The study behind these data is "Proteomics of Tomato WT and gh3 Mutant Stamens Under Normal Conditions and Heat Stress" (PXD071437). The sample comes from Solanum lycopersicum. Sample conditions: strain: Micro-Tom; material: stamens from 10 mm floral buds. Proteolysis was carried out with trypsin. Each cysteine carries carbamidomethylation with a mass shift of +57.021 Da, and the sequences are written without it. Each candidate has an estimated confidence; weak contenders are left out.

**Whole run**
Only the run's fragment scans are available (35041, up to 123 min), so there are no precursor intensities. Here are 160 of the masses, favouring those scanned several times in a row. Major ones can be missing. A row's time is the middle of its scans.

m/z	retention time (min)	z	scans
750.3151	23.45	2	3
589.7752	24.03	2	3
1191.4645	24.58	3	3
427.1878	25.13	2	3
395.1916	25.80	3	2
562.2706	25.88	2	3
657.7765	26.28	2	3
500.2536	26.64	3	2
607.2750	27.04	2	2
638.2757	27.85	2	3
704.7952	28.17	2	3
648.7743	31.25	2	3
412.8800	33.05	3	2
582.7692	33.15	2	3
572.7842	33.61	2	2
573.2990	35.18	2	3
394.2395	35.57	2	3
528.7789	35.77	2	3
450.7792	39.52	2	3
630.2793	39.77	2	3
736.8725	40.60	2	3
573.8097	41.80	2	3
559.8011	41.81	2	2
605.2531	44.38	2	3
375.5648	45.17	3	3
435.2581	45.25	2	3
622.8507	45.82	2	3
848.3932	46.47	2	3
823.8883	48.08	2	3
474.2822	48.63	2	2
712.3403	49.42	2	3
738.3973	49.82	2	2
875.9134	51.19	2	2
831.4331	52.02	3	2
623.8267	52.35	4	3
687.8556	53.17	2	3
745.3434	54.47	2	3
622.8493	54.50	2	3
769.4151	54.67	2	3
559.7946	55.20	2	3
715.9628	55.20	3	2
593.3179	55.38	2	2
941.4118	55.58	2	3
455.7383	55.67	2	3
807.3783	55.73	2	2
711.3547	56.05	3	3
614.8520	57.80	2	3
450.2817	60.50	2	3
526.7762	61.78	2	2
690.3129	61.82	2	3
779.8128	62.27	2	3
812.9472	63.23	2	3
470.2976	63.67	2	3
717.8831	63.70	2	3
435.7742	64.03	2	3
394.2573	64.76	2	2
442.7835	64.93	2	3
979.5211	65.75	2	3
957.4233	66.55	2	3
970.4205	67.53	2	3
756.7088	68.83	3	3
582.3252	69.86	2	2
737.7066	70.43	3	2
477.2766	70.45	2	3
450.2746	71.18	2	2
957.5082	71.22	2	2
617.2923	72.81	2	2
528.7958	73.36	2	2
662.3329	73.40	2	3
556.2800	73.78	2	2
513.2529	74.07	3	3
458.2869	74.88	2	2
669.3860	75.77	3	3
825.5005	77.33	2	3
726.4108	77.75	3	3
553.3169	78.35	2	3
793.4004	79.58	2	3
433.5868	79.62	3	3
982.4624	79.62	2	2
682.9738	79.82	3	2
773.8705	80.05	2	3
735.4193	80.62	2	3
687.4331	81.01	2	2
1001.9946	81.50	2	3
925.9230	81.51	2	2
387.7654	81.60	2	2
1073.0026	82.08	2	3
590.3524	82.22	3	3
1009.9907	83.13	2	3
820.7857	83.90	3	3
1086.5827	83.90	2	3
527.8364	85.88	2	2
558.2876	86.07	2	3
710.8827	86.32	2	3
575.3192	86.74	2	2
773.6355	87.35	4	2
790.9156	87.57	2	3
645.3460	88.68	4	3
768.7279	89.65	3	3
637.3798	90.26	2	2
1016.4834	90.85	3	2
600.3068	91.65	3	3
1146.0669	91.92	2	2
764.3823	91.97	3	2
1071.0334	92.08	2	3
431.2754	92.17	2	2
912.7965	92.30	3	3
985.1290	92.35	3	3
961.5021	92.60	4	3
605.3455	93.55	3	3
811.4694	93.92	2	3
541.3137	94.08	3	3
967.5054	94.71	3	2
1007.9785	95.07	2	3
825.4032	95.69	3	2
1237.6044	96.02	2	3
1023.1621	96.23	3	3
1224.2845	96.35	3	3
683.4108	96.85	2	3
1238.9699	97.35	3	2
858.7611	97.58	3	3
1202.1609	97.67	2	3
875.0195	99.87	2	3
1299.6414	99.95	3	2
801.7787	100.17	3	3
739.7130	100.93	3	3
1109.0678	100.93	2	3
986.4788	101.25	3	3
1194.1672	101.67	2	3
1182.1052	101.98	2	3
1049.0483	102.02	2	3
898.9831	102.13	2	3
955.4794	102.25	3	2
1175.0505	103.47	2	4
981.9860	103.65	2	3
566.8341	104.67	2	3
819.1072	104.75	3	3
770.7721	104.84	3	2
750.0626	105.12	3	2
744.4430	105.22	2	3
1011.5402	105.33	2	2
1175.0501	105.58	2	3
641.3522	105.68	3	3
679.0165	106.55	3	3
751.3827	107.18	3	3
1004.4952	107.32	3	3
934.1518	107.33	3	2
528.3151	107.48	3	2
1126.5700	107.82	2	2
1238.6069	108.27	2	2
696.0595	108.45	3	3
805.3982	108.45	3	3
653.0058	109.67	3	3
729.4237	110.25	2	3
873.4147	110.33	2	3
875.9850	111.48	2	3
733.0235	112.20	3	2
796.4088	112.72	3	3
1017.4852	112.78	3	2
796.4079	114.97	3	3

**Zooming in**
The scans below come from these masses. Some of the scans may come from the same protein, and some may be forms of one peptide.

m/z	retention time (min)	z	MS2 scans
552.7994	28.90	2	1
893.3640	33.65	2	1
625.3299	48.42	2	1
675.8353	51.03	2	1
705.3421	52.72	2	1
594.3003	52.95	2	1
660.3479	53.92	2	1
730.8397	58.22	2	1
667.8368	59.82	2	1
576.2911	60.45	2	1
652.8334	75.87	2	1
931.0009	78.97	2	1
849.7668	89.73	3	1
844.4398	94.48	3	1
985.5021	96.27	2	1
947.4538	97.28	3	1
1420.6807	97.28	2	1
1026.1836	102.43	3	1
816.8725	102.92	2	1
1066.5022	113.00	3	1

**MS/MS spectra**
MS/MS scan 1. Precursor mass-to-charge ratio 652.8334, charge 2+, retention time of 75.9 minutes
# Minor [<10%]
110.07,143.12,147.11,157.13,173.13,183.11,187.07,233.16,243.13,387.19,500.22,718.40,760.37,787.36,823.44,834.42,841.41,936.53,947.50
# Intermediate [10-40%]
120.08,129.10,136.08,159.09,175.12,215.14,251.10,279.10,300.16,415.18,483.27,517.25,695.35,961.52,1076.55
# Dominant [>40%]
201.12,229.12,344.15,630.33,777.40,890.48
Ranking: {"DLDALFINNNR": 0.99}
Protein: Cell wall hydroxyproline-rich glycoprotein (A0A3Q7H2P5)
Labelled peaks: imm. F 120.08 | y_1 175.12 | int(DA) 187.07 | a_2 201.12 | b_2 229.12 | int(LDA) 300.16 | b_3 344.15 | a_4 387.19 | b_4 415.18 | y_4-NH3 500.22 | y_4 517.25 | y_5 630.33 | y_6-NH3 760.37 | y_6 777.40 | y_7 890.48 | y_8 961.52 | y_9 1076.55

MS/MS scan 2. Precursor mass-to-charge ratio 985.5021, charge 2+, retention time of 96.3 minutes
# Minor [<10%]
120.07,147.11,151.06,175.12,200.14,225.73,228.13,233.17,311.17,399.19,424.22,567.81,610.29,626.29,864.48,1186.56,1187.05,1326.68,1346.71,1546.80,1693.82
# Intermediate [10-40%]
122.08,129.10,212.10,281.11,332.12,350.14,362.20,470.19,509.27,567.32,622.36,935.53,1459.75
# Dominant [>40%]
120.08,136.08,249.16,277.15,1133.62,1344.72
Ranking: {"YLFSDPNPTAEILFGGTK": 0.99}
Protein: Subtilisin-like protease SBT1.7 (A0A3Q7FB69)
Labelled peaks: imm. F 120.08 | y_1-H2O 129.10 | imm. Y 136.08 | y_1 147.11 | int(PN) 212.10 | a_2 249.16 | b_2 277.15 | int(FSD-H2O) 332.12 | int(FSD) 350.14 | y_4 362.20 | int(PTAE) 399.19 | b_3 424.22 | y_5 509.27 | y_11^2 567.32 | y_6 622.36 | b_5 626.29 | y_8 864.48 | y_9 935.53 | y_11 1133.62 | y_13 1344.72 | y_14 1459.75

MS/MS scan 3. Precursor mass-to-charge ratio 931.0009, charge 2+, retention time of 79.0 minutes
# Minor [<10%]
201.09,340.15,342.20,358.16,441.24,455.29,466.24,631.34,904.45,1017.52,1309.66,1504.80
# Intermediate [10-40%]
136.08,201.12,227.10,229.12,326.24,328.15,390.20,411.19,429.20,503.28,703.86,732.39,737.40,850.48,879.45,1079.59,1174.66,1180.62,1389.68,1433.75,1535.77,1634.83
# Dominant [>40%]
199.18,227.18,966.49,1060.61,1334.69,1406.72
Ranking: {"IIVEPETLSFTQINEK": 0.99}
Protein: Subtilisin-like protease SBT1.7 (A0A3Q7FB69)
Labelled peaks: a_2 199.18 | int(LS) 201.12 | int(EP) 227.10 | b_2 227.18 | b_3 326.24 | int(PET) 328.15 | int(IVE) 342.20 | y_3 390.20 | int(PETL) 441.24 | b_4 455.29 | y_4 503.28 | y_5 631.34 | y_12^2 703.86 | y_6 732.39 | y_7 879.45 | y_8 966.49 | y_9 1079.59 | y_10 1180.62 | y_11 1309.66 | y_12-NH3 1389.68 | y_12 1406.72 | y_13 1535.77 | y_14 1634.83
Likely interfering peptide: EVEAVCNPIITAVYQR, charge 2, m/z 931.48; its peaks: b_2 229.12 | b_3 358.16 | b_4 429.20 | y_3 466.24 | y_6 737.40 | y_7 850.48 | y_9 1060.61 | y_10 1174.66 | y_11 1334.69 | y_12 1433.75 | y_13 1504.80

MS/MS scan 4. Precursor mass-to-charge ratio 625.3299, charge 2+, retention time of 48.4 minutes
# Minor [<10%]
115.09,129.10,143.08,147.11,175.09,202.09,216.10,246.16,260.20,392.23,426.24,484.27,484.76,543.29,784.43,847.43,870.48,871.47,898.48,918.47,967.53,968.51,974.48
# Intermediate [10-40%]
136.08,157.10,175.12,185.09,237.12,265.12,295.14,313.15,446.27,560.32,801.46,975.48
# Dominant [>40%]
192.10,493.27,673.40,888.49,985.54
Ranking: {"YTPSQINSLAR": 0.99}
Protein: Subtilisin-like protease SBT1.7 (A0A3Q7FB69)
Labelled peaks: imm. Y 136.08 | int(PS-CO) 157.10 | y_1 175.12 | int(PS) 185.09 | int(SQ) 216.10 | a_2 237.12 | y_2 246.16 | b_2 265.12 | int(PSQ-H2O) 295.14 | int(PSQ) 313.15 | y_7-H2O^2 392.23 | int(PSQI) 426.24 | y_4 446.27 | y_9-H2O^2 484.27 | y_9-NH3^2 484.76 | y_9^2 493.27 | y_5-NH3 543.29 | y_5 560.32 | y_6 673.40 | y_7-NH3 784.43 | y_7 801.46 | y_8-H2O 870.48 | y_8-NH3 871.47 | y_8 888.49 | y_9-H2O 967.53 | y_9-NH3 968.51 | y_9 985.54

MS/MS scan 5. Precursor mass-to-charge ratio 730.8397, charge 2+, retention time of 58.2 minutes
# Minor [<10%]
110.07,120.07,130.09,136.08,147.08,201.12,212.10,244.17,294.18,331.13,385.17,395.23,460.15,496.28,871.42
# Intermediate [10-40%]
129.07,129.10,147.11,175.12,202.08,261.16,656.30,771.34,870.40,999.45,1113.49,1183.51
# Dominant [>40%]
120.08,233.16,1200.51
Ranking: {"FLSNEVDCTTFK": 0.99}
Protein: Cell wall hydroxyproline-rich glycoprotein (A0A3Q7H2P5)
Labelled peaks: imm. F 120.08 | y_1-H2O 129.10 | y_1-NH3 130.09 | y_1 147.11 | int(LS) 201.12 | int(SN) 202.08 | a_2 233.16 | b_2 261.16 | y_2 294.18 | int(SNE) 331.13 | y_3 395.23 | y_4 496.28 | y_5 656.30 | y_6 771.34 | y_7 870.40 | y_8 999.45 | y_9 1113.49 | y_10 1200.51

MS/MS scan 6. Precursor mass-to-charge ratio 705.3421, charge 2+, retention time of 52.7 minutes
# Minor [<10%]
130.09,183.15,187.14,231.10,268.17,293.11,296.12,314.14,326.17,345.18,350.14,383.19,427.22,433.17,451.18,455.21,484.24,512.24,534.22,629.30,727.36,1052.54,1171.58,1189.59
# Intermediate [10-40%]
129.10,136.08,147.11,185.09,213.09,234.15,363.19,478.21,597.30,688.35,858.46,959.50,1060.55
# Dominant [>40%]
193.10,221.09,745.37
Ranking: {"GYETTLGPIDESK": 0.99}
Protein: Subtilisin-like protease SBT1.7 (A0A3Q7FB69)
Labelled peaks: y_1-H2O 129.10 | y_1-NH3 130.09 | imm. Y 136.08 | y_1 147.11 | a_2 193.10 | int(ET-H2O) 213.09 | b_2 221.09 | int(ET) 231.10 | y_2 234.15 | int(LGP) 268.17 | int(YE) 293.11 | int(PID) 326.17 | y_3-H2O 345.18 | b_3 350.14 | y_3 363.19 | int(GPID) 383.19 | b_4-H2O 433.17 | b_4 451.18 | int(PIDE) 455.21 | y_4 478.21 | b_5-H2O 534.22 | y_6 688.35 | y_7-H2O 727.36 | y_7 745.37 | y_8 858.46 | y_9 959.50 | y_10 1060.55 | y_11-H2O 1171.58 | y_11 1189.59

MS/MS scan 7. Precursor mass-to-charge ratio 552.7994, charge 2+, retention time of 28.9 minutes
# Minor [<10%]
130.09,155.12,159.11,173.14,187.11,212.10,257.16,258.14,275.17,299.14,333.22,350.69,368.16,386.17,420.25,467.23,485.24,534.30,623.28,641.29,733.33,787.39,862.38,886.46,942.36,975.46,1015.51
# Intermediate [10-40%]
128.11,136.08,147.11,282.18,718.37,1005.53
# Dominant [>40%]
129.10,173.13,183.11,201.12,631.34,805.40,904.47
Ranking: {"VTVSSPNSSVK": 0.99}
Protein: Subtilisin-like protease SBT1.7 (A0A3Q7FB69)
Labelled peaks: y_1-H2O 129.10 | y_1-NH3 130.09 | y_1 147.11 | int(VS-CO) 159.11 | a_2 173.13 | b_2-H2O 183.11 | int(VS) 187.11 | b_2 201.12 | int(PN) 212.10 | b_3-H2O 282.18 | int(SPN) 299.14 | y_3 333.22 | y_7-H2O^2 350.69 | int(SSPN) 386.17 | y_4 420.25 | int(PNSSV) 485.24 | y_6 631.34 | y_7 718.37 | y_8-H2O 787.39 | y_8 805.40 | y_9-H2O 886.46 | y_9 904.47 | y_10 1005.53

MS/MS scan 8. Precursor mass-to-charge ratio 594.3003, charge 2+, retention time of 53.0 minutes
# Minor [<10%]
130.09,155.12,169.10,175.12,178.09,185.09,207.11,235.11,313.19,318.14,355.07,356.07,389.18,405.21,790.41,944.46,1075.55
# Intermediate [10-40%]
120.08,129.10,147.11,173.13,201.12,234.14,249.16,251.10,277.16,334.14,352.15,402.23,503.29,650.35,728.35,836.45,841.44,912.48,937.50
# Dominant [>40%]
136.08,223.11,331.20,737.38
Ranking: {"SYTVSFTAPSK": 0.99}
Protein: Subtilisin-like protease SBT1.7 (A0A3Q7FB69)
Labelled peaks: imm. F 120.08 | y_1-H2O 129.10 | y_1-NH3 130.09 | imm. Y 136.08 | y_1 147.11 | int(AP) 169.10 | int(TV-CO) 173.13 | int(PS) 185.09 | int(TV) 201.12 | int(SF-CO) 207.11 | a_2 223.11 | y_2 234.14 | int(SF) 235.11 | b_2 251.10 | y_3-H2O 313.19 | y_3 331.20 | b_3-H2O 334.14 | b_3 352.15 | y_4 402.23 | y_5 503.29 | y_6 650.35 | y_7 737.38 | y_8 836.45 | y_9 937.50

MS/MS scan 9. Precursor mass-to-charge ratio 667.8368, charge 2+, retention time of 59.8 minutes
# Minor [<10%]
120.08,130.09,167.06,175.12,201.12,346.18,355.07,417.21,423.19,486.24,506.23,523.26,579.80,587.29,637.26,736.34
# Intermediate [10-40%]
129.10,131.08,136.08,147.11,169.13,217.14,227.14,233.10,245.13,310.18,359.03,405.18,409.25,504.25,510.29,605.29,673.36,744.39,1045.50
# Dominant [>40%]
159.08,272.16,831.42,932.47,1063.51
Ranking: {"SALMTSAYTVYK": 0.99}
Protein: Subtilisin-like protease SBT1.7 (A0A3Q7FB69)
Labelled peaks: y_1-H2O 129.10 | y_1-NH3 130.09 | a_2 131.08 | imm. Y 136.08 | y_1 147.11 | b_2 159.08 | int(TV) 201.12 | int(LM-CO) 217.14 | int(MT) 233.10 | int(LM) 245.13 | b_3 272.16 | y_2 310.18 | int(LMT) 346.18 | y_3 409.25 | int(ALMT) 417.21 | int(TSAY) 423.19 | b_5-H2O 486.24 | b_5 504.25 | y_4 510.29 | y_9-H2O^2 523.26 | y_10-H2O^2 579.80 | y_5 673.36 | y_6 744.39 | y_7 831.42 | y_8 932.47 | y_9-H2O 1045.50 | y_9 1063.51

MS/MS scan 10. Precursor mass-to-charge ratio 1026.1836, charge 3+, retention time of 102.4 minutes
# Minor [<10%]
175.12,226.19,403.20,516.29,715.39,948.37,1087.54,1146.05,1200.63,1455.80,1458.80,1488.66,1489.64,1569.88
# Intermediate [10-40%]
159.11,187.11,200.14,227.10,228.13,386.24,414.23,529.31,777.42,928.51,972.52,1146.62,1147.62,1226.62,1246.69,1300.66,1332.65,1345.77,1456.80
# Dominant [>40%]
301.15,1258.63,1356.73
Ranking: {"SVNIFPESDAM[Oxidation]SDVIVGVLDTGVWPERK": 0.90}
Protein: Subtilisin-like protease SBT1.7 (A0A3Q7FB69)
Labelled peaks: a_2 159.11 | b_2 187.11 | int(NI-CO) 200.14 | int(PE) 227.10 | int(NI) 228.13 | b_3 301.15 | a_4 386.24 | b_4 414.23 | y_4 529.31 | y_5 715.39 | y_8 972.52 | y_9 1087.54 | y_10 1200.63 | y_23-CH4SO^2 1226.62 | y_23^2 1258.63 | y_12 1356.73 | y_13 1455.80

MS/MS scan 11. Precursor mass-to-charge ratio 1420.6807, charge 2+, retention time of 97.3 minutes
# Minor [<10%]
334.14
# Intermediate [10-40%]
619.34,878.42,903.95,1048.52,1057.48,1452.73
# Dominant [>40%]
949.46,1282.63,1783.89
Ranking: {"TYSVTDLNYPSFAVSFVAGSDGSNTIK": 0.90}
Protein: Subtilisin-like protease SBT1.7 (A0A3Q7FB69)
Labelled peaks: b_3-H2O 334.14 | y_6 619.34 | y_9 878.42 | y_10 949.46 | y_11 1048.52 | b_9 1057.48 | y_13 1282.63 | y_15 1452.73 | y_18 1783.89

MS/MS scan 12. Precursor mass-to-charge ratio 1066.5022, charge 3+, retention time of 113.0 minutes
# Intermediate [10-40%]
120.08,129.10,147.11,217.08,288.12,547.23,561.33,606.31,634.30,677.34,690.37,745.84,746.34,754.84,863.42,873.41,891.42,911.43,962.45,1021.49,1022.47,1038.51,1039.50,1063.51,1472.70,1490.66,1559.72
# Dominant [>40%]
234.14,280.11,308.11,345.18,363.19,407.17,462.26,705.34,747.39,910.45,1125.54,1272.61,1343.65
Ranking: unassigned

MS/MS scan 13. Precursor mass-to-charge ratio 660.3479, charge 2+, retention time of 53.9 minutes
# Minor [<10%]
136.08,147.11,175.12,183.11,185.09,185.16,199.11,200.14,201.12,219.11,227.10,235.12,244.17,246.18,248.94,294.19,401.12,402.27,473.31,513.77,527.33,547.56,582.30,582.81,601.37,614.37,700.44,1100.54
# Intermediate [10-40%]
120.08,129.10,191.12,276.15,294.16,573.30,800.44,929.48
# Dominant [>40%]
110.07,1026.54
Ranking: {"GVHPEWSPAAIR": 0.99}
Protein: Subtilisin-like protease SBT1.7 (A0A3Q7FB69)
Labelled peaks: imm. H 110.07 | a_2 129.10 | y_1 175.12 | int(SP) 185.09 | int(PE-CO) 199.11 | int(PE) 227.10 | int(HP) 235.12 | b_3-H2O 276.15 | b_3 294.16 | y_9^2 513.77 | y_5 527.33 | b_11^2 573.30 | y_10^2 582.30 | y_10^2 13C 582.81 | y_6 614.37 | y_7 800.44 | y_8 929.48 | y_9 1026.54

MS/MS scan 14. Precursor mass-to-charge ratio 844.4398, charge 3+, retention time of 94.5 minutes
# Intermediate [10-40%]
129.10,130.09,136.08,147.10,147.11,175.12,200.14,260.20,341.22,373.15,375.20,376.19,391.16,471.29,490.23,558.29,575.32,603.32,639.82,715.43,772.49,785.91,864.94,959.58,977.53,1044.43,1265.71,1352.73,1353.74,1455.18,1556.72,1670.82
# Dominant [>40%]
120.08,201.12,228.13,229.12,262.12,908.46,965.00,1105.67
Ranking: {"VEFNIISGTSMSCPHVSGLAALLK": 0.50, "VEFNIISGTSMSCPHVSGLAALIK": 0.50}
The I/L forms fit the peaks equally well.
Protein: Subtilisin-like protease SBT1.7 (A0A3Q7FB69)
Labelled peaks (top candidate): imm. F 120.08 | y_1-H2O 129.10 | y_1-NH3 130.09 | y_1 147.11 | int(NI-CO) 200.14 | a_2 201.12 | int(NI) 228.13 | b_2 229.12 | y_2 260.20 | int(FN) 262.12 | int(NII) 341.22 | int(EFN-H2O) 373.15 | int(FNI) 375.20 | b_3 376.19 | int(EFN) 391.16 | b_4 490.23 | a_5 575.32 | b_5 603.32 | y_8 772.49 | y_15^2 785.91 | y_17^2 864.94 | y_18^2 908.46 | y_19^2 965.00 | y_11 1105.67 | y_12 1265.71 | y_13 1352.73 | y_13 13C 1353.74

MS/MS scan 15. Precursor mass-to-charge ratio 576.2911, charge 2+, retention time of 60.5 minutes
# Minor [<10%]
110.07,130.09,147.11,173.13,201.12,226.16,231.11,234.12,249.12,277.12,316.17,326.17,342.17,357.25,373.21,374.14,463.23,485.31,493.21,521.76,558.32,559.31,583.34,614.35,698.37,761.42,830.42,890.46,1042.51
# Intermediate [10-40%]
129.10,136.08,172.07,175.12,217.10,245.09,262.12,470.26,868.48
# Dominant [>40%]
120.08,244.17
Ranking: {"FNEFEGALPK": 0.99}
Protein: Cell wall hydroxyproline-rich glycoprotein (A0A3Q7H2P5)
Labelled peaks: imm. F 120.08 | y_1-H2O 129.10 | y_1-NH3 130.09 | y_1 147.11 | y_2-H2O 226.16 | a_2 234.12 | y_2 244.17 | b_2-NH3 245.09 | int(EF-CO) 249.12 | b_2 262.12 | int(EF) 277.12 | y_3 357.25 | b_3-NH3 374.14 | y_5 485.31 | y_6 614.35 | y_7 761.42 | y_8 890.46
Likely interfering peptide: GNLGIDLPPEK, charge 2, m/z 576.82; its peaks: b_2 172.07 | y_3 373.21 | y_4 470.26 | y_5 583.34 | y_6 698.37 | y_8 868.48

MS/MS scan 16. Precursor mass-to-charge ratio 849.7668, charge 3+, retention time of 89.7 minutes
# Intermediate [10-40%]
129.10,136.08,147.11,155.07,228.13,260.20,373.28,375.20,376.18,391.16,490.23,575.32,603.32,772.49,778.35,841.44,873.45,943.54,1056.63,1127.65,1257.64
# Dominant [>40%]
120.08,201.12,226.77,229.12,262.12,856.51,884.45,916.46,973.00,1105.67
Ranking: {"VEFNIISGTSM[Oxidation]SCPHVSGLAALLK": 0.45, "VEFNIISGTSM[Oxidation]SCPHVSGLAALIK": 0.45}
The I/L forms fit the peaks equally well.
Protein: Subtilisin-like protease SBT1.7 (A0A3Q7FB69)
Labelled peaks (top candidate): imm. F 120.08 | y_1-H2O 129.10 | y_1 147.11 | a_2 201.12 | int(NI) 228.13 | b_2 229.12 | y_2 260.20 | int(FN) 262.12 | y_3 373.28 | int(FNI) 375.20 | b_3 376.18 | int(EFN) 391.16 | b_4 490.23 | a_5 575.32 | b_5 603.32 | y_8 772.49 | y_18-CH4SO^2 884.45 | y_18^2 916.46 | y_19^2 973.00 | y_11 1105.67

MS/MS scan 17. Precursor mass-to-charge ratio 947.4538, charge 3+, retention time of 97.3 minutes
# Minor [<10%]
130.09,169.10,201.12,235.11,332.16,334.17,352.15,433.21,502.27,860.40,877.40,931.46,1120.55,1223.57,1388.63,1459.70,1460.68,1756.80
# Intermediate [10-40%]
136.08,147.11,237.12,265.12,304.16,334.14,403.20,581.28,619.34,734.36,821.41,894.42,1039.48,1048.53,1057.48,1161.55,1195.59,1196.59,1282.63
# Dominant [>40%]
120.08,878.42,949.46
Same neutral mass as scan 11, at another charge and at about the same time. The peaks in common include scan 11's b_9, y_6, y_9, y_10, y_11 and y_13.
Ranking: {"TYSVTDLNYPSFAVSFVAGSDGSNTIK": 0.90}
Protein: Subtilisin-like protease SBT1.7 (A0A3Q7FB69)
Labelled peaks: imm. F 120.08 | y_1-NH3 130.09 | imm. Y 136.08 | y_1 147.11 | int(VT) 201.12 | int(SF) 235.11 | a_2 237.12 | b_2 265.12 | int(PSF) 332.16 | b_3-H2O 334.14 | int(VSF) 334.17 | b_3 352.15 | int(PSFA) 403.20 | b_4-H2O 433.21 | int(PSFAV) 502.27 | y_6 619.34 | y_7 734.36 | y_8 821.41 | y_9-H2O 860.40 | b_8-NH3 877.40 | y_9 878.42 | b_8 894.42 | y_10 949.46 | b_9-H2O 1039.48 | y_11 1048.53 | b_9 1057.48 | y_12 1195.59 | y_12 13C 1196.59 | b_11-H2O 1223.57 | y_13 1282.63 | b_12 1388.63

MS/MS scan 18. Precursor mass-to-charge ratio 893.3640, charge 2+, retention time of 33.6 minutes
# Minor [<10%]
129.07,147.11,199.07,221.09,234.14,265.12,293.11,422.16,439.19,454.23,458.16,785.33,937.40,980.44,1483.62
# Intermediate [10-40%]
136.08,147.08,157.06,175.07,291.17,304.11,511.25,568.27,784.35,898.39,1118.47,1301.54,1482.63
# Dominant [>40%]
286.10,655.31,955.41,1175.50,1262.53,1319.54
Ranking: not identified

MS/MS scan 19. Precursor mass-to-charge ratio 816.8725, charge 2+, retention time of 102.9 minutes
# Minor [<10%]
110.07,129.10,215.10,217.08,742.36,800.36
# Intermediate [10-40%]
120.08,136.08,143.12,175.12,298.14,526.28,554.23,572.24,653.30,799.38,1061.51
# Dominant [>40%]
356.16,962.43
Ranking: no peptide assigned

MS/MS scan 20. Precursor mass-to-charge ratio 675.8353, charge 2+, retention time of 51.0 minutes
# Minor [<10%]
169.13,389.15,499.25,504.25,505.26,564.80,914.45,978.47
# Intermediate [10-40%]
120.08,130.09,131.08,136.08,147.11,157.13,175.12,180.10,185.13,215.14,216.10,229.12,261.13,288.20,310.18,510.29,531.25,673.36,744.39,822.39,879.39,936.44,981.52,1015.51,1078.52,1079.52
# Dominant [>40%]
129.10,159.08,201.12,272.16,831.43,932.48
Relative to scan 9, the neutral mass is about 16.00 Da heavier. Shared peaks include that scan's b_3, y_1, y_2, y_4, y_5, y_6, y_7 and y_8.
Ranking: {"SALM[Oxidation]TSAYTVYK": 0.99}
Protein: Subtilisin-like protease SBT1.7 (A0A3Q7FB69)
Labelled peaks: y_1-H2O 129.10 | y_1-NH3 130.09 | a_2 131.08 | imm. Y 136.08 | y_1 147.11 | int(AL-CO) 157.13 | b_2 159.08 | int(AL) 185.13 | int(TV) 201.12 | int(LM[Oxidation]) 261.13 | b_3 272.16 | y_2 310.18 | y_4 510.29 | y_9-H2O^2 531.25 | y_5 673.36 | y_6 744.39 | y_7 831.43 | y_8-H2O 914.45 | y_8 932.48 | y_9-CH4SO 1015.51

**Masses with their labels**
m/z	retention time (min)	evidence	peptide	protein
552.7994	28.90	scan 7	VTVSSPNSSVK	Subtilisin-like protease SBT1.7 (A0A3Q7FB69)
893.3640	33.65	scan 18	not assigned	-
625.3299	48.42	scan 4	YTPSQINSLAR	Subtilisin-like protease SBT1.7 (A0A3Q7FB69)
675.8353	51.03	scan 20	SALM[Oxidation]TSAYTVYK	Subtilisin-like protease SBT1.7 (A0A3Q7FB69)
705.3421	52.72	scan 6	GYETTLGPIDESK	Subtilisin-like protease SBT1.7 (A0A3Q7FB69)
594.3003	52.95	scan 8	SYTVSFTAPSK	Subtilisin-like protease SBT1.7 (A0A3Q7FB69)
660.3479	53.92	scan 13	GVHPEWSPAAIR	Subtilisin-like protease SBT1.7 (A0A3Q7FB69)
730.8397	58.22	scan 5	FLSNEVDCTTFK	Cell wall hydroxyproline-rich glycoprotein (A0A3Q7H2P5)
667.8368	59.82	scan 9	SALMTSAYTVYK	Subtilisin-like protease SBT1.7 (A0A3Q7FB69)
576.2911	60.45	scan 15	FNEFEGALPK	Cell wall hydroxyproline-rich glycoprotein (A0A3Q7H2P5)
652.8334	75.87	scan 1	DLDALFINNNR	Cell wall hydroxyproline-rich glycoprotein (A0A3Q7H2P5)
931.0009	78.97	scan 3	IIVEPETLSFTQINEK	Subtilisin-like protease SBT1.7 (A0A3Q7FB69)
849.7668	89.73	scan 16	VEFNIISGTSM[Oxidation]SCPHVSGLAALLK (I or L uncertain)	Subtilisin-like protease SBT1.7 (A0A3Q7FB69)
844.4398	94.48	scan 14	VEFNIISGTSMSCPHVSGLAALLK (I or L uncertain)	Subtilisin-like protease SBT1.7 (A0A3Q7FB69)
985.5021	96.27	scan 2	YLFSDPNPTAEILFGGTK	Subtilisin-like protease SBT1.7 (A0A3Q7FB69)
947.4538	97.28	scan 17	TYSVTDLNYPSFAVSFVAGSDGSNTIK	Subtilisin-like protease SBT1.7 (A0A3Q7FB69)
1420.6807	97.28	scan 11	TYSVTDLNYPSFAVSFVAGSDGSNTIK	Subtilisin-like protease SBT1.7 (A0A3Q7FB69)
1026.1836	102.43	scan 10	SVNIFPESDAM[Oxidation]SDVIVGVLDTGVWPERK	Subtilisin-like protease SBT1.7 (A0A3Q7FB69)
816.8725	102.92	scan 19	not assigned	-
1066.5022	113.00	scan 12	not assigned	-

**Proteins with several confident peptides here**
- Scans 1, 5 and 15: 3 peptides of Cell wall hydroxyproline-rich glycoprotein (A0A3Q7H2P5). These scans cover residues 198-207, 213-223 and 344-355 of its 459 residues.
- Scans 2, 3, 4, 6, 7, 8, 9, 10, 11, 13, 14, 16, 17 and 20: 11 peptides of Subtilisin-like protease SBT1.7 (A0A3Q7FB69). These scans cover residues 527-562, 852-879, 921-933, 1192-1209, 1301-1312, 1364-1374, 1384-1410, 1426-1452 and 1454-1464 of its 1492 residues.